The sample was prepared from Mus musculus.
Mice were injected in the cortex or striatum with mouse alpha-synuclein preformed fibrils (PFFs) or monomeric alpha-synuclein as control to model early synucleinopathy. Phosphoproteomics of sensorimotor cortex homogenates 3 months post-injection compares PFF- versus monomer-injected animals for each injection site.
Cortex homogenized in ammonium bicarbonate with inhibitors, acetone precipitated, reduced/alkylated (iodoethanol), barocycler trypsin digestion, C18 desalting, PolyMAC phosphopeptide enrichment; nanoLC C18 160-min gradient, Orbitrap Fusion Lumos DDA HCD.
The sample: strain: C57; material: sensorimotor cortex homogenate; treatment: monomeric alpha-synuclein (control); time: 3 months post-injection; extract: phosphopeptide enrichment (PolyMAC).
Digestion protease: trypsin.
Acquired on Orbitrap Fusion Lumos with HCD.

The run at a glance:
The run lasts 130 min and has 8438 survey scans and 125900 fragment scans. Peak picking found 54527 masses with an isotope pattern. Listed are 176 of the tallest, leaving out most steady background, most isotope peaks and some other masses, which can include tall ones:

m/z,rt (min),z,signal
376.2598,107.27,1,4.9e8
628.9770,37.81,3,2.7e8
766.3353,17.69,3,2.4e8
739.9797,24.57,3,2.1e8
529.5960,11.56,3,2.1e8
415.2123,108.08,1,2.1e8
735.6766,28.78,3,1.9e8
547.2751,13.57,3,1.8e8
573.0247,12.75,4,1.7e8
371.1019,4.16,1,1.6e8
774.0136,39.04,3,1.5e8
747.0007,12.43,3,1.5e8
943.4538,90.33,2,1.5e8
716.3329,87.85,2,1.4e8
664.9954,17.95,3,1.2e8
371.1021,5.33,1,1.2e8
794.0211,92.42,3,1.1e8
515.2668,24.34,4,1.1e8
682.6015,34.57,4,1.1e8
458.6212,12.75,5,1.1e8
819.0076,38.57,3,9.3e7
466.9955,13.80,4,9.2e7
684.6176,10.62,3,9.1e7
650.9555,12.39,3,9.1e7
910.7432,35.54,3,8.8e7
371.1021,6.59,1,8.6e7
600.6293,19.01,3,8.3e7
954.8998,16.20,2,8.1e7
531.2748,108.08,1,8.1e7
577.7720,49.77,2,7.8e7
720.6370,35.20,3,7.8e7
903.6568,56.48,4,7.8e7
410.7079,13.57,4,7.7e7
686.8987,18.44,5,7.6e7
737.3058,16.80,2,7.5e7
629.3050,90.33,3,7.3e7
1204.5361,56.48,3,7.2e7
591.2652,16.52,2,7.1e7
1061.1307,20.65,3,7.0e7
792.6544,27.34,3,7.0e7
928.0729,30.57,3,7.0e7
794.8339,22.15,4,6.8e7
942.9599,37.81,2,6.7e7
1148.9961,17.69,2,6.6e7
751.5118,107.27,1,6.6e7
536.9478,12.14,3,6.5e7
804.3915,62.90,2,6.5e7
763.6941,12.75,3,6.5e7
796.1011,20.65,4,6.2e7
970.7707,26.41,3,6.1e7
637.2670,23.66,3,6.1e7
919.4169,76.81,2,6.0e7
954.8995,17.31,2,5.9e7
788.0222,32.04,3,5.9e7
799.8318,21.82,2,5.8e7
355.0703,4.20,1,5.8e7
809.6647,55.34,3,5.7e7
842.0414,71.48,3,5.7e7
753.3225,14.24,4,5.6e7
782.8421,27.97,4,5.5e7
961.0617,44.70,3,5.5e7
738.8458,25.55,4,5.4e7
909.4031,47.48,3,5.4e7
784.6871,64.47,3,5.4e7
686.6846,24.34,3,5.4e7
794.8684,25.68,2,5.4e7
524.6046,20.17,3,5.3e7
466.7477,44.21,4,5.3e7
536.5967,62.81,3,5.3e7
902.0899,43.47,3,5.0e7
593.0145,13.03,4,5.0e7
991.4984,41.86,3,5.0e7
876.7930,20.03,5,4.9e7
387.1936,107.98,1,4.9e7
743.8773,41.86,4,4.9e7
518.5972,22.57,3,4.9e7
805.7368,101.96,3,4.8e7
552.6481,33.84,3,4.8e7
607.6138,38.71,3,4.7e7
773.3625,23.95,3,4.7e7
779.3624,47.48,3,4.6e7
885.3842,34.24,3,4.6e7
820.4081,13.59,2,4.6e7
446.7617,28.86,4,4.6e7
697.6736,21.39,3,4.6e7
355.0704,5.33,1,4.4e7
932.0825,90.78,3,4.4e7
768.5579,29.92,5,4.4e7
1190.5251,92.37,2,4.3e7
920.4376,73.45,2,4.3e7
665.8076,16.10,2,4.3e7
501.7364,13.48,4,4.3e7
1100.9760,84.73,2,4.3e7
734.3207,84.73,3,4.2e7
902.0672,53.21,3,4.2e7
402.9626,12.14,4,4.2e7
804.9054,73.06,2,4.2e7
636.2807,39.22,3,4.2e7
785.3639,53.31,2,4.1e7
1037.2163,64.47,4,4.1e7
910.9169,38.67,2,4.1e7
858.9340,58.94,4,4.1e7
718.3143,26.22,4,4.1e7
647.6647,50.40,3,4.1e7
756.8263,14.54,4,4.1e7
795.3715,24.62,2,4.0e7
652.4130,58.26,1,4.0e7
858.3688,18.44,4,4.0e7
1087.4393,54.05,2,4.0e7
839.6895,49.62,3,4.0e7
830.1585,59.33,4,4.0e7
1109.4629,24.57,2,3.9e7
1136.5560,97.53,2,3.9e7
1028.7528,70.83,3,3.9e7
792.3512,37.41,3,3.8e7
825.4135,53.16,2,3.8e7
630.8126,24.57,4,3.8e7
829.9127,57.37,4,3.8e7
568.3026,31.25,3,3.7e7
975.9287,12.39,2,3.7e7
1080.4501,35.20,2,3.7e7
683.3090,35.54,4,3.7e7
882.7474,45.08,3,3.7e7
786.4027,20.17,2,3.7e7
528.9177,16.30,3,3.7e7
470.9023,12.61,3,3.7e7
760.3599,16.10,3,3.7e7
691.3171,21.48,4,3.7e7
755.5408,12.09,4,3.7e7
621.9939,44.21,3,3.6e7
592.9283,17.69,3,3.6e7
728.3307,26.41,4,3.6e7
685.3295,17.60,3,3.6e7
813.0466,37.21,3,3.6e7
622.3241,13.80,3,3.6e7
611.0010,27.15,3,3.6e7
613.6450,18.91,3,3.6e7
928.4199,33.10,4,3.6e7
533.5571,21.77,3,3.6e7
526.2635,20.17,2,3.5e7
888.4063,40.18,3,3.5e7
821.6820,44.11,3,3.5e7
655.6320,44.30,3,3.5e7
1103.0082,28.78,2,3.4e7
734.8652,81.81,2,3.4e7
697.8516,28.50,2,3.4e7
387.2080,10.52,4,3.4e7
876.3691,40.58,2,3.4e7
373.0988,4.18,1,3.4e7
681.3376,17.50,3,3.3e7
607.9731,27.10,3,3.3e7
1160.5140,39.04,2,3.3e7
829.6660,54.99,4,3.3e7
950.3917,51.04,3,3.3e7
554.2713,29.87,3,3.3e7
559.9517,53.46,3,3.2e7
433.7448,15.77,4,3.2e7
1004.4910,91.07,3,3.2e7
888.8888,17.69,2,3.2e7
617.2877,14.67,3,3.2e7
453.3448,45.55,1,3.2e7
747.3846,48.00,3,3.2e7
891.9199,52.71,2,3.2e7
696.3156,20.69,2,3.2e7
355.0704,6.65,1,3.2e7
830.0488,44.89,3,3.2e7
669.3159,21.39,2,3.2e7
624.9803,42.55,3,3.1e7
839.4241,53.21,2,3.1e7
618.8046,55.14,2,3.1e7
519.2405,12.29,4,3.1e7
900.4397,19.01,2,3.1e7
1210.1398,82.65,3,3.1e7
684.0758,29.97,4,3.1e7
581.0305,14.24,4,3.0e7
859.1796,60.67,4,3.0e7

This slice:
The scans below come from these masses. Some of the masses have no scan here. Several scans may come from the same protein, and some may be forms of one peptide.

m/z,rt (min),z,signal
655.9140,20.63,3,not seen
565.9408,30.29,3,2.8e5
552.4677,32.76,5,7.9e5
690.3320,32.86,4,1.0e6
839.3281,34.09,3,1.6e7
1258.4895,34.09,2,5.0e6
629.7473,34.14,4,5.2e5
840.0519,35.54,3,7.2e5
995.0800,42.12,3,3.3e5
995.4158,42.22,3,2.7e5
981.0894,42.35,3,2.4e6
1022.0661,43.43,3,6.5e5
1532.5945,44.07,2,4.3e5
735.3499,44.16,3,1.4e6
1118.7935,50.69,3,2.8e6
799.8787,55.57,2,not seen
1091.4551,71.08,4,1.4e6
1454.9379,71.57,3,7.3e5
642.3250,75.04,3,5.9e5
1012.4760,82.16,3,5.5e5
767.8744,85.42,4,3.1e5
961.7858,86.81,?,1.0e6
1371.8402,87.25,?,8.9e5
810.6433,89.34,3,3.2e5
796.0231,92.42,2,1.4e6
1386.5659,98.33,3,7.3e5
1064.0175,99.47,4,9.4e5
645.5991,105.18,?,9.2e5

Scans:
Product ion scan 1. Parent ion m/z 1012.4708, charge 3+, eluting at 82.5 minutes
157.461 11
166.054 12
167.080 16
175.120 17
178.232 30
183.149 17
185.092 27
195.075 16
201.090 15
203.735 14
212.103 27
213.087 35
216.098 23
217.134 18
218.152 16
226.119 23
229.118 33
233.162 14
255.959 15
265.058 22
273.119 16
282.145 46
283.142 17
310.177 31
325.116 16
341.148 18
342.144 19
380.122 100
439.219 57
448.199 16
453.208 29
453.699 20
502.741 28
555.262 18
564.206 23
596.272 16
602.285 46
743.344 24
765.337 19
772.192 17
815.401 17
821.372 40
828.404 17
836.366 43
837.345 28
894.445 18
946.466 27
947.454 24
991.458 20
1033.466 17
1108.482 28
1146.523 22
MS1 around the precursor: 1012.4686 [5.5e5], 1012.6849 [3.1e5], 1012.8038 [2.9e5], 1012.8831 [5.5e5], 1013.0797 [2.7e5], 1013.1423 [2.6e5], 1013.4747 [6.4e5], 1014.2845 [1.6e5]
Candidate: (-17.03)-QVVEYYASQGISPGAPRPSTPAMTPSPS(+79.97)P - 90%
What each peak is: 380.122 (y3), 564.206 (y5), 310.177 (b3), 439.219 (b4), 602.285 (b5), 765.337 (b6), 836.366 (b7), 1108.482 (b10), 185.092 (y2-H3PO4), 265.058 (y2-H2O), 282.145 (y3-H3PO4), 815.401 (y17-H3PO4²⁺), 1033.466 (b9-H2O), 226.119 (int. PGA), 273.119 (int. SQG)

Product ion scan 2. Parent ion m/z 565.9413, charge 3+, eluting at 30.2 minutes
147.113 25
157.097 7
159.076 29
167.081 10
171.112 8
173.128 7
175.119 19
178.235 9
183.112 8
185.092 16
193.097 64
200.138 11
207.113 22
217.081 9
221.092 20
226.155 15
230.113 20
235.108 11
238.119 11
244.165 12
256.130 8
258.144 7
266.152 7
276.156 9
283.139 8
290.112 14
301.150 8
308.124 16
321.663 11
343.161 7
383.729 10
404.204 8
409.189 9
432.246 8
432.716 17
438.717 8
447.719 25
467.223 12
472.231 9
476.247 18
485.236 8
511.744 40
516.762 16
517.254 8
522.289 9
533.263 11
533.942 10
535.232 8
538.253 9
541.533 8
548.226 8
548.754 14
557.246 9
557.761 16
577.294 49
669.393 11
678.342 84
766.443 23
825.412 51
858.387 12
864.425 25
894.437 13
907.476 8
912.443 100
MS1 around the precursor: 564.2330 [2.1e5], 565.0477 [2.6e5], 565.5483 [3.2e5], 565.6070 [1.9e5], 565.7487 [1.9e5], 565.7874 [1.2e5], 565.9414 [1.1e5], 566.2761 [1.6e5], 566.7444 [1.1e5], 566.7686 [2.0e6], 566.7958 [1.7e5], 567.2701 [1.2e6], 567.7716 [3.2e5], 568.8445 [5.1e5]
Candidate: SAAAPSASSTPTAIAS(+79.97)PK with an M+1 precursor - 95%
What each peak is: 147.113 (y1), 244.165 (y2), 864.425 (y8), 432.716 (y8²⁺), 159.076 (b2), 230.113 (b3), 301.150 (b4), 485.236 (b6), 226.155 (y2-H2O), 157.097 (y3-H3PO4²⁺), 669.393 (y7-H3PO4), 766.443 (y8-H3PO4), 383.729 (y8-H3PO4²⁺), 283.139 (b4-H2O), 467.223 (b6-H2O), 238.119 (int. APS-H2O), 256.130 (int. APS), 343.161 (int. PSAS)

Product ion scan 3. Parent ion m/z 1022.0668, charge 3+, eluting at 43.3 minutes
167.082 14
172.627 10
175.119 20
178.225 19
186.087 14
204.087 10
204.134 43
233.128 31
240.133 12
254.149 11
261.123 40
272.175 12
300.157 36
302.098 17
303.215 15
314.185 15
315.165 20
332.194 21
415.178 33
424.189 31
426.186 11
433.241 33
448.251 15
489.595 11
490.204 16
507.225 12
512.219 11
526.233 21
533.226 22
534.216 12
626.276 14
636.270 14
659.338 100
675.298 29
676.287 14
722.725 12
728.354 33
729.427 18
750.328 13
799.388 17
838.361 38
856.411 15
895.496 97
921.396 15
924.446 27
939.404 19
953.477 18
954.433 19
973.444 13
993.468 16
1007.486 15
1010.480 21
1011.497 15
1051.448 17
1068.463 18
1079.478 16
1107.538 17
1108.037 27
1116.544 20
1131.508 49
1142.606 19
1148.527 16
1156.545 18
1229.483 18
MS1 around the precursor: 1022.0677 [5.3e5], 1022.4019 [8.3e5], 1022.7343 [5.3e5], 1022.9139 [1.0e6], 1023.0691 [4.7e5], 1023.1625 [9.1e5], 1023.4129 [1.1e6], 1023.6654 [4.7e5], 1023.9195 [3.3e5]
Candidate: LGEDPYYTEN(+0.98)GGGQGY(+79.97)SSGPGAS(+79.97)PETQGK - 55%; LGEDPYYTENGGGQGYS(+79.97)SGPGAS(+79.97)PETQGK with an M+1 precursor - 15%; LGEDPYYTENGGGQGYSS(+79.97)GPGAS(+79.97)PETQGK with an M+1 precursor - 10%; LGEDPYYTENGGGQGY(+79.97)SSGPGAS(+79.97)PETQGK with an M+1 precursor - 5%
What each peak is, taking the likeliest candidate: 204.134 (y2), 332.194 (y3), 433.241 (y4), 659.338 (y6), 1051.448 (y10), 526.233 (y10²⁺), 300.157 (b3), 415.178 (b4), 675.298 (b6), 838.361 (b7), 939.404 (b8), 1068.463 (b9), 314.185 (y3-H2O), 315.165 (y3-NH3), 728.354 (y7-H3PO4), 799.388 (y8-H3PO4), 856.411 (y9-H3PO4), 953.477 (y10-H3PO4), 1010.480 (y11-H3PO4), 921.396 (b8-H2O), 302.098 (int. GED), 424.189 (int. PYY)

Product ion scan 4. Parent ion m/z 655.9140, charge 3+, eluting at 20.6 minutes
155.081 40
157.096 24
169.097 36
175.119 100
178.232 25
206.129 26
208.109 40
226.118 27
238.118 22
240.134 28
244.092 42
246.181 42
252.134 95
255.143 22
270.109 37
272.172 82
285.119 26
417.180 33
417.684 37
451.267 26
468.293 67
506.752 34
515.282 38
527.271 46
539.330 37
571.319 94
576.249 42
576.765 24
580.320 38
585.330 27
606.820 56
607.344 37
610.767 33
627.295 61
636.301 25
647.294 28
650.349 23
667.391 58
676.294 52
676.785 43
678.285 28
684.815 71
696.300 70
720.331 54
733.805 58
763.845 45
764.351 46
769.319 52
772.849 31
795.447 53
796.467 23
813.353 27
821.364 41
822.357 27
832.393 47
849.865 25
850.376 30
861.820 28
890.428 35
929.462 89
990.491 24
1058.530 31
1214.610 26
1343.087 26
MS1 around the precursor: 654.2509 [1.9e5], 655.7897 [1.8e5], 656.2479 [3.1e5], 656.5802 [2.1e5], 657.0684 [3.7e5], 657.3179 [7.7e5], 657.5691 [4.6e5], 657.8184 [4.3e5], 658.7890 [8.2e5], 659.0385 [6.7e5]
Candidate: AGDSADMS(+79.97)PC(+57.02)RS(+79.97)PTTPR - 98%
What each peak is: 175.119 (y1), 272.172 (y2), 571.319 (y5), 576.249 (y9²⁺), 861.820 (y14²⁺), 244.092 (b3), 255.143 (y2-NH3), 527.271 (y9-H3PO4²⁺), 610.767 (y10-H3PO4²⁺), 733.805 (y12-H3PO4²⁺), 769.319 (y13-H3PO4²⁺)

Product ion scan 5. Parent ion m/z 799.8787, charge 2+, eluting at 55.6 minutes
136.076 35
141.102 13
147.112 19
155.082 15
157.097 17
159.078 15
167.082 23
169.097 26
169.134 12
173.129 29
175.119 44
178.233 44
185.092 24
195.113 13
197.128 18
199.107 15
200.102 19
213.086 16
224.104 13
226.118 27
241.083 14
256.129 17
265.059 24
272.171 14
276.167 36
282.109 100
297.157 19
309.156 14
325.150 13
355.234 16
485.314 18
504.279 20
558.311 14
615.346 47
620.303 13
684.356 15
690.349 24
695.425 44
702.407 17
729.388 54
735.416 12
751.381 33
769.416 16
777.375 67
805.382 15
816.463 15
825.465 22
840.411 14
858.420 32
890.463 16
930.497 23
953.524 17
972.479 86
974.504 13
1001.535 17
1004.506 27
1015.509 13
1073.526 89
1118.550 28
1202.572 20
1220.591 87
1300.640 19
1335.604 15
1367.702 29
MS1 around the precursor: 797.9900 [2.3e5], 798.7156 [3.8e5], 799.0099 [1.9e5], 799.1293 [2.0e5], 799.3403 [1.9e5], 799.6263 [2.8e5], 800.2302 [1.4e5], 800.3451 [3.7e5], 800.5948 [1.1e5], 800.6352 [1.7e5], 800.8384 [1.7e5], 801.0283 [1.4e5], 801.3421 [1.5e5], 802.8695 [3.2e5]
Candidate: TVS(+79.97)LNNLSADEVTR - 70%; T(+79.97)VSLNNLSADEVTR - 25%
Same sequence; the site is what is uncertain.
What each peak is, taking the likeliest candidate: 175.119 (y1), 276.167 (y2), 504.279 (y4), 690.349 (y6), 777.375 (y7), 890.463 (y8), 1004.506 (y9), 1118.550 (y10), 1300.640 (y12-H3PO4), 173.129 (a2)

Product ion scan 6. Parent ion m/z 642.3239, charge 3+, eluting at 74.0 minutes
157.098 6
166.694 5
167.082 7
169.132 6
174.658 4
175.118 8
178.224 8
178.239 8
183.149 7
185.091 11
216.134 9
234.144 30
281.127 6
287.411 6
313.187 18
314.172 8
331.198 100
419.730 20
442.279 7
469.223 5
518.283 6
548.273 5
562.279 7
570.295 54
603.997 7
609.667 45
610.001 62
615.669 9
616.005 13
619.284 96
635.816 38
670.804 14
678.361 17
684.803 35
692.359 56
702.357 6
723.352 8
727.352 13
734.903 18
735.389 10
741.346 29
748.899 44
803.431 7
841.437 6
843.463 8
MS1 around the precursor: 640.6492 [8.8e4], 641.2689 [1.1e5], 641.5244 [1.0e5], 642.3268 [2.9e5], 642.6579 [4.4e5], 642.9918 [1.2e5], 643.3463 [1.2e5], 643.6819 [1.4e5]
Candidate: RS(+79.97)LDRLDSVDMLLPSK - 80%; RSLDRLDS(+79.97)VDMLLPSK - 5%
Same sequence; the site is what is uncertain.
What each peak is, taking the likeliest candidate: 234.144 (y2), 331.198 (y3), 803.431 (y7), 619.284 (b10²⁺), 684.803 (b11²⁺), 741.346 (b12²⁺), 216.134 (y2-H2O), 313.187 (y3-H2O), 314.172 (y3-NH3), 157.098 (y3-H2O²⁺), 419.730 (b7-H3PO4²⁺), 570.295 (b10-H3PO4²⁺), 635.816 (b11-H3PO4²⁺), 692.359 (b12-H3PO4²⁺), 748.899 (b13-H3PO4²⁺), 609.667 (precursor-H3PO4³⁺), 167.082 (int. PS-H2O), 185.091 (int. PS), 610.001 (precursor-H3PO4³⁺ M+1)

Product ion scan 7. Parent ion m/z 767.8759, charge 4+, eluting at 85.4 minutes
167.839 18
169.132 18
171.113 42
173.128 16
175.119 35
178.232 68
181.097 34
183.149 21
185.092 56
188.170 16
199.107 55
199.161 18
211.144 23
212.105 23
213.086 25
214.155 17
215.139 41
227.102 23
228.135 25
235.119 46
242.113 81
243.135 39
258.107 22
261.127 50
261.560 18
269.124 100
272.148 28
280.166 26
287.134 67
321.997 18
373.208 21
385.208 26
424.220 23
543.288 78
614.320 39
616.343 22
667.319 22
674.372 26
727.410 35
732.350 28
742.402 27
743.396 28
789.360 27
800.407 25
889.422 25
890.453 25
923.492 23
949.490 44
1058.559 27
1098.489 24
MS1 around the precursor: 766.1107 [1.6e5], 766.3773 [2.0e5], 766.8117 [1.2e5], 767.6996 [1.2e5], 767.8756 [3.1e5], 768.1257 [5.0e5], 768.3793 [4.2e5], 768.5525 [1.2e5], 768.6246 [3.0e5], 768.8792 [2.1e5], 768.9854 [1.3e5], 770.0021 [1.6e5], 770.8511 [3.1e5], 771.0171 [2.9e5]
Candidate: (-17.03)-QQIAM(+15.99)SAIVRS(+79.97)PEHQPSAMSLLAPPSSR - 25%; (-17.03)-QQIAM(+15.99)S(+79.97)AIVRSPEHQPSAMSLLAPPSSR - 15%; (-17.03)-QQIAM(+15.99)SAIVRSPEHQPS(+79.97)AMSLLAPPSSR - 10%; (-17.03)-QQIAMS(+79.97)AIVRSPEHQPSAM(+15.99)SLLAPPSSR - 5%
Same sequence; the site is what is uncertain.
What each peak is, taking the likeliest candidate: 175.119 (y1), 543.288 (y5), 272.148 (y5²⁺), 614.320 (y6), 727.410 (y7), 1058.559 (y10), 424.220 (b4), 212.105 (a2)

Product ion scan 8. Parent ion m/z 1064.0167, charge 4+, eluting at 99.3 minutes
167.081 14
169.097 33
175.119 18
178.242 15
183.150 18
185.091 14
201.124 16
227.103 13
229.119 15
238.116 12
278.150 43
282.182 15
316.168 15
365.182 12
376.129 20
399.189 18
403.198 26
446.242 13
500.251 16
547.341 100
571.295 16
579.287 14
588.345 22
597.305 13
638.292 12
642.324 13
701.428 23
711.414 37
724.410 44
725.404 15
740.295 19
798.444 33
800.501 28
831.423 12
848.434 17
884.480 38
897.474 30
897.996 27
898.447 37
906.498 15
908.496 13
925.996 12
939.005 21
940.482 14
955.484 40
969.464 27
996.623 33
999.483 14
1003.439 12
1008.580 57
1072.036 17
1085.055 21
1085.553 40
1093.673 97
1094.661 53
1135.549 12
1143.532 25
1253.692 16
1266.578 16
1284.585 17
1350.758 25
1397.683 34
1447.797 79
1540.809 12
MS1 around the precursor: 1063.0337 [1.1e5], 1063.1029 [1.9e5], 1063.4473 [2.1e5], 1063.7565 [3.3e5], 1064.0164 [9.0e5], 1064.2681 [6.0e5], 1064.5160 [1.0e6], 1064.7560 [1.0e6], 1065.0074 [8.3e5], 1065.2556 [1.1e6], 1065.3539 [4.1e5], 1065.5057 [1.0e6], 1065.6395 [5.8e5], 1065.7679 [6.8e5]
Candidate: VEC(+57.02)TPTPIAPSMLPAFS(+79.97)PAPPTPPTS(+79.97)PPC(+57.02)PPVVLSAAIAR with an M+1 precursor - 70%; VEC(+57.02)TPTPIAPSMLPAFSPAPPT(+79.97)PPTS(+79.97)PPC(+57.02)PPVVLSAAIAR with an M+1 precursor - 10%; VEC(+57.02)TPTPIAPSMLPAFS(+79.97)PAPPTPPT(+79.97)SPPC(+57.02)PPVVLSAAIAR with an M+1 precursor - 5%
Same sequence; the site is what is uncertain.
What each peak is, taking the likeliest candidate: 175.119 (y1), 588.345 (y6), 701.428 (y7), 800.501 (y8), 996.623 (y10), 1093.673 (y11), 547.341 (y11²⁺), 1253.692 (y12), 1350.758 (y13), 1447.797 (y14), 724.410 (y14²⁺), 955.484 (y18²⁺), 229.119 (b2), 898.447 (b8), 969.464 (b9), 1284.585 (b12), 1397.683 (b13), 906.498 (y18-H3PO4²⁺), 1135.549 (b11-H2O), 1266.578 (b12-H2O), 201.124 (a2), 167.081 (int. PS-H2O), 169.097 (int. AP), 185.091 (int. PS), 282.182 (int. PIA), 316.168 (int. PAF), 597.305 (int. PIAPSM)

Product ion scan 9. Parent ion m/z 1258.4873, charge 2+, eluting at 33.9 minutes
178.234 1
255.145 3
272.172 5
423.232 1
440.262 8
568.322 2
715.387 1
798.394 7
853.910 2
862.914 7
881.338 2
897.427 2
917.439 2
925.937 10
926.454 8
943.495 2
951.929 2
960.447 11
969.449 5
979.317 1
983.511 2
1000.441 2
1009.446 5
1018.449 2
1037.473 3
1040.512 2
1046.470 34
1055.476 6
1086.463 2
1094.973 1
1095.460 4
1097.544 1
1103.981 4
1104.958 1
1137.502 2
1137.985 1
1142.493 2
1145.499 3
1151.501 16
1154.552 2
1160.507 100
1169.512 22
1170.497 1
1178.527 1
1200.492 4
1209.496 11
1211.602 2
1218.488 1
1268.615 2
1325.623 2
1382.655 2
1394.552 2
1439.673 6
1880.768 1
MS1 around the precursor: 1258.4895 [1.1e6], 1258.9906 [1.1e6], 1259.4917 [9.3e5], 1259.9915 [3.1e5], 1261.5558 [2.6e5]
Candidate: (+42.01)-ADGDS(+79.97)GS(+79.97)ERGGGGGGGGGPGGFQPAPR - 99%
What each peak is: 272.172 (y2), 440.262 (y4), 568.322 (y5), 715.387 (y6), 983.511 (y10), 1040.512 (y11), 1097.544 (y12), 1154.552 (y13), 1211.602 (y14), 1268.615 (y15), 1325.623 (y16), 1382.655 (y17), 1439.673 (y18), 798.394 (y19²⁺), 862.914 (y20²⁺), 255.145 (y2-NH3), 423.232 (y4-NH3), 853.910 (y20-H2O²⁺), 897.427 (y21-H3PO4²⁺), 925.937 (y22-H3PO4²⁺), 1009.446 (y23-H3PO4²⁺), 1095.460 (y25-H3PO4²⁺), 979.317 (b9-H3PO4), 1209.496 (precursor-H3PO4²⁺)

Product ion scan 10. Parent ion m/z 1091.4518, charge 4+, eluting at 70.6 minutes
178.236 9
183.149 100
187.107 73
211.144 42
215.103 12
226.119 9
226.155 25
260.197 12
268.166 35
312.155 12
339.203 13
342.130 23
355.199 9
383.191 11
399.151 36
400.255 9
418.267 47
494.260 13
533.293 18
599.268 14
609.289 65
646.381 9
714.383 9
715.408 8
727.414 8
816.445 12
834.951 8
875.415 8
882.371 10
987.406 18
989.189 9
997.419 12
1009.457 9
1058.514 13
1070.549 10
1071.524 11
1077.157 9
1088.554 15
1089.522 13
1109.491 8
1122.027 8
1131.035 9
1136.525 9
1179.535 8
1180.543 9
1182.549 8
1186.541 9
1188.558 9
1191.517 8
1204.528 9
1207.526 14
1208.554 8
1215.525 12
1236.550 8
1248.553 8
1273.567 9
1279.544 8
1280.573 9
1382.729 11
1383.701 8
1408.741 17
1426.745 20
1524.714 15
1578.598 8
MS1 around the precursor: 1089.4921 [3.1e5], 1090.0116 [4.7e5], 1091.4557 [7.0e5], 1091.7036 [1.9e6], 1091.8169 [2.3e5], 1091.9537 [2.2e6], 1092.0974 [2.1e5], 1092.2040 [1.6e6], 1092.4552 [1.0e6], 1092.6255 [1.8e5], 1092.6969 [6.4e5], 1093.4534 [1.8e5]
Candidate: DVPLGPEDPKEEDGS(+79.97)FDYS(+79.97)DEDNKPLQGSQTS(+79.97)LDGTIK - 35%; DVPLGPEDPKEEDGS(+79.97)FDY(+79.97)SDEDNKPLQGSQTS(+79.97)LDGTIK - 15%; DVPLGPEDPKEEDGS(+79.97)FDYS(+79.97)DEDNKPLQGSQT(+79.97)SLDGTIK - 10%; DVPLGPEDPKEEDGS(+79.97)FDY(+79.97)SDEDNKPLQGSQT(+79.97)SLDGTIK - 5%
Same sequence; the site is what is uncertain.
What each peak is, taking the likeliest candidate: 260.197 (y2), 418.267 (y4), 533.293 (y5), 646.381 (y6), 1186.541 (y11), 1524.714 (y14), 215.103 (b2), 312.155 (b3), 400.255 (y4-H2O), 715.408 (y7-H3PO4), 816.445 (y8-H3PO4), 1088.554 (y11-H3PO4), 1426.745 (y14-H3PO4), 834.951 (y16-H3PO4²⁺), 875.415 (y16-NH3²⁺), 1179.535 (y21-H3PO4²⁺), 187.107 (a2), 268.166 (int. PLG), 339.203 (int. PLQ), 342.130 (int. PED), 355.199 (int. PKE), 399.151 (int. GPED), 494.260 (int. PLGPE), 599.268 (int. PKEED), 609.289 (int. PLGPED)

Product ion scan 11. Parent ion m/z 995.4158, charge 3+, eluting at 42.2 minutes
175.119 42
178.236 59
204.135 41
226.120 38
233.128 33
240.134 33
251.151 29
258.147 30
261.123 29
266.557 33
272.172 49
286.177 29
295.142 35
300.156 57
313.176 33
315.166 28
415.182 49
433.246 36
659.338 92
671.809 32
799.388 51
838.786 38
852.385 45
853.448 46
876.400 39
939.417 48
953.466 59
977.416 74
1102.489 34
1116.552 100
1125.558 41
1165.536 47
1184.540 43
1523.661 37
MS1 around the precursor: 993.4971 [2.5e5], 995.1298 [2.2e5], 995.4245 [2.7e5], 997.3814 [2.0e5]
Candidate: LGEDPYYTENGGGQGYSSGPGAS(+79.97)PETQGK with an M+1 precursor - 90%
What each peak is: 204.135 (y2), 433.246 (y4), 659.338 (y6), 300.156 (b3), 415.182 (b4), 939.417 (b8), 315.166 (y3-NH3), 799.388 (y8-H3PO4), 953.466 (y10-H3PO4), 1184.540 (y13-H3PO4), 852.385 (y19-H3PO4²⁺), 226.120 (int. PGA)

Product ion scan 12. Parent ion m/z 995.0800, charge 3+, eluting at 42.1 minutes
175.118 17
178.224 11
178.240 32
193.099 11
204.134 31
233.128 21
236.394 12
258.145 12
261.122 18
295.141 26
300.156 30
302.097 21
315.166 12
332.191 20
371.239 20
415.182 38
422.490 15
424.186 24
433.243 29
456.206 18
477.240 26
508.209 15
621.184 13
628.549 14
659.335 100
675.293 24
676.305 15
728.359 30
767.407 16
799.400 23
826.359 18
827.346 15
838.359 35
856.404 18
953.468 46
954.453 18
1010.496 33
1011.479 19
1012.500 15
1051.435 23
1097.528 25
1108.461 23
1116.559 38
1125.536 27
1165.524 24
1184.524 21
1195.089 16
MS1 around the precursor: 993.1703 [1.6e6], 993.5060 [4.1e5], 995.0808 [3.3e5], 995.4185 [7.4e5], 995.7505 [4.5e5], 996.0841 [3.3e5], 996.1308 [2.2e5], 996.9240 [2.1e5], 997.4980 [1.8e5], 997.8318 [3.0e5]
Candidate: LGEDPYYTENGGGQGYSSGPGAS(+79.97)PETQGK - 99%
What each peak is: 204.134 (y2), 332.191 (y3), 433.243 (y4), 659.335 (y6), 1051.435 (y10), 1108.461 (y11), 300.156 (b3), 415.182 (b4), 675.293 (b6), 838.359 (b7), 315.166 (y3-NH3), 728.359 (y7-H3PO4), 799.400 (y8-H3PO4), 856.404 (y9-H3PO4), 953.468 (y10-H3PO4), 477.240 (y10-H3PO4²⁺), 1010.496 (y11-H3PO4), 1097.528 (y12-H3PO4), 233.128 (int. PY-CO), 261.122 (int. PY), 302.097 (int. GED), 424.186 (int. PYY), 456.206 (int. PETQ)

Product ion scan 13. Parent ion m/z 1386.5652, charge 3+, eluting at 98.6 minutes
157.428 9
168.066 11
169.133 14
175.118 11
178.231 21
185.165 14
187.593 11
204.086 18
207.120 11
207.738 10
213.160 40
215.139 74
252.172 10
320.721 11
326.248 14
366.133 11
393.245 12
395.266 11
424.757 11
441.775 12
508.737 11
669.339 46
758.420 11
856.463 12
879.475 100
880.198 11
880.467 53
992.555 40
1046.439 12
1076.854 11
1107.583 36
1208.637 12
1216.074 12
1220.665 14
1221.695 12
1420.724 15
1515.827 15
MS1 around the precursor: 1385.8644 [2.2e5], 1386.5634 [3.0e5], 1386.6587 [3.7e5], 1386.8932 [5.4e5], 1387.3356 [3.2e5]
Candidate: EADLS(+79.97)DQYEAAC(+57.02)ESAC(+57.02)SEAES(+79.97)TTAEALDLPLPSYFR with an M+1 precursor - 10%; EADLS(+79.97)DQYEAAC(+57.02)ESAC(+57.02)SEAESTT(+79.97)AEALDLPLPSYFR with an M+1 precursor - 10%; EADLS(+79.97)DQYEAAC(+57.02)ESAC(+57.02)SEAEST(+79.97)TAEALDLPLPSYFR with an M+1 precursor - 10%; EADLS(+79.97)DQYEAAC(+57.02)ESAC(+57.02)S(+79.97)EAESTTAEALDLPLPSYFR with an M+1 precursor - 5%
Same sequence; the site is what is uncertain.
What each peak is, taking the likeliest candidate: 175.118 (y1), 669.339 (y5), 879.475 (y7), 992.555 (y8), 1107.583 (y9), 1220.665 (y10), 1420.724 (y12)

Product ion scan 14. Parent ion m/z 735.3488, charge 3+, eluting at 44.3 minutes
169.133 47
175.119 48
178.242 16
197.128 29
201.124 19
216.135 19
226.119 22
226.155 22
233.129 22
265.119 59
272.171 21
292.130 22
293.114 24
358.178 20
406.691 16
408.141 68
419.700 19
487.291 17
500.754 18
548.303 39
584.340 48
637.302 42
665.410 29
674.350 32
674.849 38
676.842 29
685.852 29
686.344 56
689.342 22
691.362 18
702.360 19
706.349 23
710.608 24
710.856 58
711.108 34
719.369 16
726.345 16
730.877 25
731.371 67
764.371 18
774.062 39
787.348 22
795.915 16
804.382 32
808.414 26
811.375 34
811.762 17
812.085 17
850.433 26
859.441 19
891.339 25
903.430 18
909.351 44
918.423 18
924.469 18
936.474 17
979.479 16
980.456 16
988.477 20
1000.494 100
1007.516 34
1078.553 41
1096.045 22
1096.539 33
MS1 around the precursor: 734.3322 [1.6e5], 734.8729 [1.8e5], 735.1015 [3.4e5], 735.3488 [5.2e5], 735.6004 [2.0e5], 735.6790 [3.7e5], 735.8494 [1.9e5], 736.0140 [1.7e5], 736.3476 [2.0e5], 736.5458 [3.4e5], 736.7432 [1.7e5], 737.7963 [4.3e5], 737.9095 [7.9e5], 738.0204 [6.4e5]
Candidate: GREPS(+79.97)SSQPVVPVDVEDQAK - 45%; GREPSS(+79.97)SQPVVPVDVEDQAK - 40%; GREPSSS(+79.97)QPVVPVDVEDQAK - 10%
Same sequence; the site is what is uncertain.
What each peak is, taking the likeliest candidate: 689.342 (y6), 804.382 (y7), 903.430 (y8), 1000.494 (y9), 500.754 (y9²⁺), 909.351 (b8), 201.124 (y2-NH3), 787.348 (y7-NH3), 811.375 (b8-H3PO4), 891.339 (b8-H2O), 980.456 (b19-H3PO4²⁺)

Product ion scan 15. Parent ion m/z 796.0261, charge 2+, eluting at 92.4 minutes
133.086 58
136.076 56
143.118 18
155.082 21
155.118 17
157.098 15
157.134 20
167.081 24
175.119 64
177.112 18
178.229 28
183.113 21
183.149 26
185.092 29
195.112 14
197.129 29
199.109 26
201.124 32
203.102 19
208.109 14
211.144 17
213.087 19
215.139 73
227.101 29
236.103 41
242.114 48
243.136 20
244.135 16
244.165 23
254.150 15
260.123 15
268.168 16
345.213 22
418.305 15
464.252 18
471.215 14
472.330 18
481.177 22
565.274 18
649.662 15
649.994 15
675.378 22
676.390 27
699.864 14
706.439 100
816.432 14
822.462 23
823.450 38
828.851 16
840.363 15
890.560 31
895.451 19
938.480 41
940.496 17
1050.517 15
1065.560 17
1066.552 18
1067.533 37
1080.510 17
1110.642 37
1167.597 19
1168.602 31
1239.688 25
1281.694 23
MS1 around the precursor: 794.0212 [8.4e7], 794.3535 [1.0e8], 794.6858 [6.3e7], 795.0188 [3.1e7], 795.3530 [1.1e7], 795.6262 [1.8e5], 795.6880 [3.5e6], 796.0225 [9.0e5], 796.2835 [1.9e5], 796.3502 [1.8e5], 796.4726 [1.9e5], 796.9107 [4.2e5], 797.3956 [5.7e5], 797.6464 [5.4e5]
Candidate: unknown

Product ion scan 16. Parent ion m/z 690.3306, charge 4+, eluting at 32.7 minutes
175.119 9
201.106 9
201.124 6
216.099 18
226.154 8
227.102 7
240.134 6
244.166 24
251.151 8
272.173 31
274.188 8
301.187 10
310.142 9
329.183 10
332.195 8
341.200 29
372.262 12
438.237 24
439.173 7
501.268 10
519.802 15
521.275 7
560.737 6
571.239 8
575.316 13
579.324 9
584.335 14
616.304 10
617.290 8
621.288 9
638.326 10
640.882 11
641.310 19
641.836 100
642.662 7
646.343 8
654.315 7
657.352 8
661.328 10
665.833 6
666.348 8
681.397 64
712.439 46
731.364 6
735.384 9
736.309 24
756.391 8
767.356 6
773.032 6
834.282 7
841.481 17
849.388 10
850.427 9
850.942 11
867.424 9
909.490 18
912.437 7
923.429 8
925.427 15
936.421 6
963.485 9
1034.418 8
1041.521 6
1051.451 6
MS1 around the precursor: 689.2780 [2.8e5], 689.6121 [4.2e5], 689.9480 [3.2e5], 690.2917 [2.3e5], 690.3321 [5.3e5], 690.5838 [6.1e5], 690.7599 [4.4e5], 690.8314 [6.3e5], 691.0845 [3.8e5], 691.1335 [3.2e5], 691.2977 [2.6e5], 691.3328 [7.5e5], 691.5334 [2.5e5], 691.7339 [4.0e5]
Candidate: SGAILHSS(+79.97)PESTSHQLHPMPPDKPK - 85%; SGAILHS(+79.97)SPESTSHQLHPMPPDKPK - 15%
Same sequence; the site is what is uncertain.
What each peak is, taking the likeliest candidate: 244.166 (y2), 372.262 (y3), 584.335 (y5), 681.397 (y6), 341.200 (y6²⁺), 909.490 (y8), 756.391 (y13²⁺), 850.427 (y15²⁺), 963.485 (y17²⁺), 642.662 (y17³⁺), 773.032 (y20³⁺), 216.099 (b3), 329.183 (b4), 579.324 (b6), 666.348 (b7), 736.309 (b14²⁺), 925.427 (b17²⁺), 617.290 (b17³⁺), 226.154 (y2-H2O), 332.195 (y6-H2O²⁺), 1041.521 (y19-H3PO4²⁺), 735.384 (b8-H3PO4), 301.187 (a4), 665.833 (precursor-H3PO4⁴⁺), 310.142 (int. PPD), 438.237 (int. PPDK)

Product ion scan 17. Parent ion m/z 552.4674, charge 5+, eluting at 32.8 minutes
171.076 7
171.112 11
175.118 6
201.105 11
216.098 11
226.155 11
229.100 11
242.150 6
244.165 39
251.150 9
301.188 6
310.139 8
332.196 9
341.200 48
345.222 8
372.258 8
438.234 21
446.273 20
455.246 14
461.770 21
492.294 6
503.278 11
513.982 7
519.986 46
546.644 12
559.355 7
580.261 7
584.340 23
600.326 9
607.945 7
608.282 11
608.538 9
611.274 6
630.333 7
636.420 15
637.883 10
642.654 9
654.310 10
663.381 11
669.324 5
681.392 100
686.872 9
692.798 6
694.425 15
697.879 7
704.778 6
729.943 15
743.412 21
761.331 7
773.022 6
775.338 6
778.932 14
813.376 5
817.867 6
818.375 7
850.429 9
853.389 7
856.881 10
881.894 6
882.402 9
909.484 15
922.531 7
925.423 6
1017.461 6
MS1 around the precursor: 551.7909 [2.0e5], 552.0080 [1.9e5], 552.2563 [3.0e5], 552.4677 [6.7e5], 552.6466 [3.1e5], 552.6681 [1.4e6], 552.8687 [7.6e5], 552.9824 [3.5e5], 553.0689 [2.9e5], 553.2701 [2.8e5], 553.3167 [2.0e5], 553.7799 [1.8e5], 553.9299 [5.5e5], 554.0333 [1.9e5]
The same neutral mass as scan 16, at another charge and at about the same time. The peaks in common include scan 16's y3, y5, y6, y6²⁺, y8, y15²⁺, y17³⁺ and y20³⁺.
Candidate: SGAILHSS(+79.97)PESTSHQLHPMPPDKPK - 70%; SGAILHS(+79.97)SPESTSHQLHPMPPDKPK - 15%
Same sequence; the site is what is uncertain.
What each peak is, taking the likeliest candidate: 244.165 (y2), 372.258 (y3), 584.340 (y5), 681.392 (y6), 341.200 (y6²⁺), 909.484 (y8), 455.246 (y8²⁺), 850.429 (y15²⁺), 642.654 (y17³⁺), 773.022 (y20³⁺), 216.098 (b3), 856.881 (b16²⁺), 925.423 (b17²⁺), 226.155 (y2-H2O), 663.381 (y6-H2O), 332.196 (y6-H2O²⁺), 242.150 (int. GAI), 310.139 (int. PPD), 438.234 (int. PPDK)

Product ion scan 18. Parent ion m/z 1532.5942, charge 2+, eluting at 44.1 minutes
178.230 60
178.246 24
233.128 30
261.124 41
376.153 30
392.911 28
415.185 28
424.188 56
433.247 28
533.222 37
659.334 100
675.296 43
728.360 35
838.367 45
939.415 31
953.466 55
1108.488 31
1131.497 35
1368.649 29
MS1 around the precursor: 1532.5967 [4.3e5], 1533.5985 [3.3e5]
Against scan 12, this peptide measures about 80.96 Da heavier. The peaks in common include that scan's b4, b6, b7, y4 and y6.
Candidate: LGEDPYYTEN(+0.98)GGGQGY(+79.97)SSGPGAS(+79.97)PETQGK - 75%
What each peak is: 433.247 (y4), 659.334 (y6), 1108.488 (y11), 415.185 (b4), 675.296 (b6), 838.367 (b7), 939.415 (b8), 728.360 (y7-H3PO4), 953.466 (y10-H3PO4), 233.128 (int. PY-CO), 261.124 (int. PY), 376.153 (int. DPY), 424.188 (int. PYY)

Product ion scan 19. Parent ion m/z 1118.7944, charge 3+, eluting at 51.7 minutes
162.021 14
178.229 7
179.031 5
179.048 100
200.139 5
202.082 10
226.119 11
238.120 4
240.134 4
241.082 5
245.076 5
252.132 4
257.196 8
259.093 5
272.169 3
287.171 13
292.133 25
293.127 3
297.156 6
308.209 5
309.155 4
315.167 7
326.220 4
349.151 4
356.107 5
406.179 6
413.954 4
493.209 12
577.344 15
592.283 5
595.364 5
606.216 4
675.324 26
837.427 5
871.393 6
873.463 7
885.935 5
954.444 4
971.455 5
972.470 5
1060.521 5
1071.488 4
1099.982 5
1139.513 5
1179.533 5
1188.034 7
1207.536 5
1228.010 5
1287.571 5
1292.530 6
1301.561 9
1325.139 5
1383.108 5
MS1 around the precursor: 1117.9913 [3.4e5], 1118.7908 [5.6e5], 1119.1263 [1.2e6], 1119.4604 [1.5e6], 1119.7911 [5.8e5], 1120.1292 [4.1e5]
Candidate: KKS(+79.97)PAT(+79.97)PQAKPDGAAGMAAEEEEDEYSGGLC(+57.02) - 85%
What each peak is: 179.048 (y1), 292.133 (y2), 349.151 (y3), 406.179 (y4), 493.209 (y5), 257.196 (b2), 592.283 (b5), 1228.010 (b23²⁺), 326.220 (b3-H3PO4), 675.324 (b6-H3PO4), 971.455 (b9-H3PO4), 1179.533 (b10-H2O), 200.139 (int. AK), 202.082 (int. SGG), 226.119 (int. PQ), 241.082 (int. EE-H2O), 245.076 (int. ED), 259.093 (int. EE), 297.156 (int. PQA), 315.167 (int. SGGL)

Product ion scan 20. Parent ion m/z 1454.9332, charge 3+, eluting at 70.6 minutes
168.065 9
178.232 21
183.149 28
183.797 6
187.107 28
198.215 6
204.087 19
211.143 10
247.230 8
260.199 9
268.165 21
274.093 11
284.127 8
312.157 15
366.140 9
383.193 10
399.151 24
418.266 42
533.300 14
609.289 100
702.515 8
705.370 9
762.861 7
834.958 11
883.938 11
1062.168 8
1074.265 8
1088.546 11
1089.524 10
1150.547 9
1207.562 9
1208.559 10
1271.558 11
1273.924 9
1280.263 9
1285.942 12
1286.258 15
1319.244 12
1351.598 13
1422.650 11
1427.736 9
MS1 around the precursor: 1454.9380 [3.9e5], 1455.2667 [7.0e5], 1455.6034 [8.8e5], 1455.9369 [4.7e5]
Candidate: DVPLGPEDPKEEDGS(+79.97)FDYS(+79.97)DEDNKPLQGS(+79.97)QTSLDGTIK - 10%; DVPLGPEDPKEEDGS(+79.97)FDYS(+79.97)DEDNKPLQGSQTS(+79.97)LDGTIK - 5%; DVPLGPEDPKEEDGS(+79.97)FDYS(+79.97)DEDNKPLQGSQT(+79.97)SLDGTIK - 5%; DVPLGPEDPKEEDGS(+79.97)FDY(+79.97)SDEDNKPLQGS(+79.97)QTSLDGTIK - 5%
Same sequence; the site is what is uncertain.
What each peak is, taking the likeliest candidate: 260.199 (y2), 418.266 (y4), 533.300 (y5), 762.861 (y14²⁺), 883.938 (y16²⁺), 312.157 (b3), 1088.546 (y11-H3PO4), 834.958 (y16-H3PO4²⁺), 187.107 (a2), 268.165 (int. PLG), 284.127 (int. GPE), 399.151 (int. GPED), 609.289 (int. PLGPED)

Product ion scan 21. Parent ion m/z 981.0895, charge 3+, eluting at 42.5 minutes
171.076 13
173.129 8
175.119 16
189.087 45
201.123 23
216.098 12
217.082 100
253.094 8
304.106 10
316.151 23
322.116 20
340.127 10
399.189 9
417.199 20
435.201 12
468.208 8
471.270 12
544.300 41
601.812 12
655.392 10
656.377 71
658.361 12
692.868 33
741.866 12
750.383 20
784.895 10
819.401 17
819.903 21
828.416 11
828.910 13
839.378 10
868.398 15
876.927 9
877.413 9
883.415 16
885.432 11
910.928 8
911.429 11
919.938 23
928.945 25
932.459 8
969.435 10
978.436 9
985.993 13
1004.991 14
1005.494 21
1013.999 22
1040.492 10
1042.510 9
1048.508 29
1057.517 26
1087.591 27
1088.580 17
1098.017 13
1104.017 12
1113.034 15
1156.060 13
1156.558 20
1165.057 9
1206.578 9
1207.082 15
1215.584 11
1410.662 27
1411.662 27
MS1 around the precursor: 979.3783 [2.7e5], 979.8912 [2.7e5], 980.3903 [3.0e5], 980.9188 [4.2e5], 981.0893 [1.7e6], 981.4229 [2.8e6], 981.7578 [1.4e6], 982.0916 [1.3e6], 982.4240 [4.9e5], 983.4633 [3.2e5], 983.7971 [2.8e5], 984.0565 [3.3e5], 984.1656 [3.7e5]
Candidate: SEVTSQS(+79.97)GLSNSSDS(+79.97)LDSSTRPPSVTR - 25%; SEVTSQSGLSNSS(+79.97)DS(+79.97)LDSSTRPPSVTR - 20%; SEVTSQSGLS(+79.97)NSSDS(+79.97)LDSSTRPPSVTR - 20%; SEVTSQSGLSNS(+79.97)SDS(+79.97)LDSSTRPPSVTR - 15%
Same sequence; the site is what is uncertain.
What each peak is, taking the likeliest candidate: 175.119 (y1), 656.377 (y6), 1087.591 (y10), 544.300 (y10²⁺), 601.812 (y11²⁺), 658.361 (y12²⁺), 741.866 (y13²⁺), 217.082 (b2), 316.151 (b3), 417.199 (b4), 692.868 (y13-H3PO4²⁺), 750.383 (y14-H3PO4²⁺), 978.436 (y18-NH3²⁺), 399.189 (b4-H2O), 189.087 (a2)

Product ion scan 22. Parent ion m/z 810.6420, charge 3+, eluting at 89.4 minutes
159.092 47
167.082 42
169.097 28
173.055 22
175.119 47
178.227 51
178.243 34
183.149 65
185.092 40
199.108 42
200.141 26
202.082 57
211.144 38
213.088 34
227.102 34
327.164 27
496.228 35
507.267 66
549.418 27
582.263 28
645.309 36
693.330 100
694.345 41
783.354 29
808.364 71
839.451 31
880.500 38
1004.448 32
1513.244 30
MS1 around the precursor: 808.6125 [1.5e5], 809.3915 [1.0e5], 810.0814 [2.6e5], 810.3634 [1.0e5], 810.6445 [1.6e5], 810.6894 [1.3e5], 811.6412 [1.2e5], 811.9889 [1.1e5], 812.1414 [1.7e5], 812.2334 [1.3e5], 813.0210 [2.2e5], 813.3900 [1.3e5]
Candidate: SNISGWWS(+79.97)S(+79.97)DDNLDGEGGAFR - 60%; SNIS(+79.97)GWWS(+79.97)SDDNLDGEGGAFR - 15%; SNIS(+79.97)GWWSS(+79.97)DDNLDGEGGAFR - 10%
Same sequence; the site is what is uncertain.
What each peak is, taking the likeliest candidate: 175.119 (y1), 507.267 (y5), 693.330 (y7), 808.364 (y8), 202.082 (b2), 159.092 (imm W)

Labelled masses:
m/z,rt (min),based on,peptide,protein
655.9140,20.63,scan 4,AGDSADMS(+79.97)PC(+57.02)RS(+79.97)PTTPR,Rasgrf2
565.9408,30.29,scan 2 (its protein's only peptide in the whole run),SAAAPSASSTPTAIAS(+79.97)PK with an M+1 precursor,Gabra3 (rests on one peptide)
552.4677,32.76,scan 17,SGAILHSS(+79.97)PESTSHQLHPMPPDKPK (site uncertain),Lzts1
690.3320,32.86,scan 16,SGAILHSS(+79.97)PESTSHQLHPMPPDKPK (site uncertain),Lzts1
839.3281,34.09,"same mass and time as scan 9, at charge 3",(+42.01)-ADGDS(+79.97)GS(+79.97)ERGGGGGGGGGPGGFQPAPR,Purb
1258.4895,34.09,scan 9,(+42.01)-ADGDS(+79.97)GS(+79.97)ERGGGGGGGGGPGGFQPAPR,Purb
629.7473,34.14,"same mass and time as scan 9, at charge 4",(+42.01)-ADGDS(+79.97)GS(+79.97)ERGGGGGGGGGPGGFQPAPR,Purb
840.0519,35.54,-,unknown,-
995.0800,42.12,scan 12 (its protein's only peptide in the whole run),LGEDPYYTENGGGQGYSSGPGAS(+79.97)PETQGK,Cd34 (rests on one peptide)
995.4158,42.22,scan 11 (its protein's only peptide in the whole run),LGEDPYYTENGGGQGYSSGPGAS(+79.97)PETQGK with an M+1 precursor,Cd34 (rests on one peptide)
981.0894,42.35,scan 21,SEVTSQS(+79.97)GLSNSSDS(+79.97)LDSSTRPPSVTR (only a guess),"Dlgap4, if the peptide is right"
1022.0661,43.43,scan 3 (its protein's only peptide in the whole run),LGEDPYYTEN(+0.98)GGGQGY(+79.97)SSGPGAS(+79.97)PETQGK (modification uncertain),Cd34 (rests on one peptide)
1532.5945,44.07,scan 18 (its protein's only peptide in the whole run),LGEDPYYTEN(+0.98)GGGQGY(+79.97)SSGPGAS(+79.97)PETQGK (uncertain),"Cd34, if the peptide is right (rests on one peptide)"
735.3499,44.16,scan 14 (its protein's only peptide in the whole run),GREPS(+79.97)SSQPVVPVDVEDQAK (site uncertain),Pbxip1 (rests on one peptide)
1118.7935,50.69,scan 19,KKS(+79.97)PAT(+79.97)PQAKPDGAAGMAAEEEEDEYSGGLC(+57.02),Napg
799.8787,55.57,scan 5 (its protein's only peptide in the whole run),TVS(+79.97)LNNLSADEVTR (site uncertain),Ndufa2 (rests on one peptide)
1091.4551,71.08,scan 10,DVPLGPEDPKEEDGS(+79.97)FDYS(+79.97)DEDNKPLQGSQTS(+79.97)LDGTIK (only a guess),"Nfasc, if the peptide is right"
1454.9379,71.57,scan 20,DVPLGPEDPKEEDGS(+79.97)FDYS(+79.97)DEDNKPLQGS(+79.97)QTSLDGTIK (only a guess),"Nfasc, if the peptide is right"
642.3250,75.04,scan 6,RS(+79.97)LDRLDSVDMLLPSK (site uncertain),Dlgap4
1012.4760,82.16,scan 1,(-17.03)-QVVEYYASQGISPGAPRPSTPAMTPSPS(+79.97)P,Cpne6
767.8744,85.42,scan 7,(-17.03)-QQIAM(+15.99)SAIVRS(+79.97)PEHQPSAMSLLAPPSSR (only a guess),"Cit, if the peptide is right"
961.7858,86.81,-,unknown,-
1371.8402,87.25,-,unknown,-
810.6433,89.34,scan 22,SNISGWWS(+79.97)S(+79.97)DDNLDGEGGAFR (site uncertain),Dlgap4
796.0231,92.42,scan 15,unknown,-
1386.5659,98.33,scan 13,EADLS(+79.97)DQYEAAC(+57.02)ESAC(+57.02)SEAES(+79.97)TTAEALDLPLPSYFR with an M+1 precursor (only a guess),"Dlgap4, if the peptide is right"
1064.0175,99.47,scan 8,VEC(+57.02)TPTPIAPSMLPAFS(+79.97)PAPPTPPTS(+79.97)PPC(+57.02)PPVVLSAAIAR with an M+1 precursor (site uncertain),Eif4g3
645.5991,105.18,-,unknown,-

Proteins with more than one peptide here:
- Scans 6 and 22: 2 peptides of Disks large-associated protein 4 (Dlgap4, B1AZP2). These scans cover residues 199-219 and 414-429 of its 992 residues. Scans 13 and 21 may belong here too.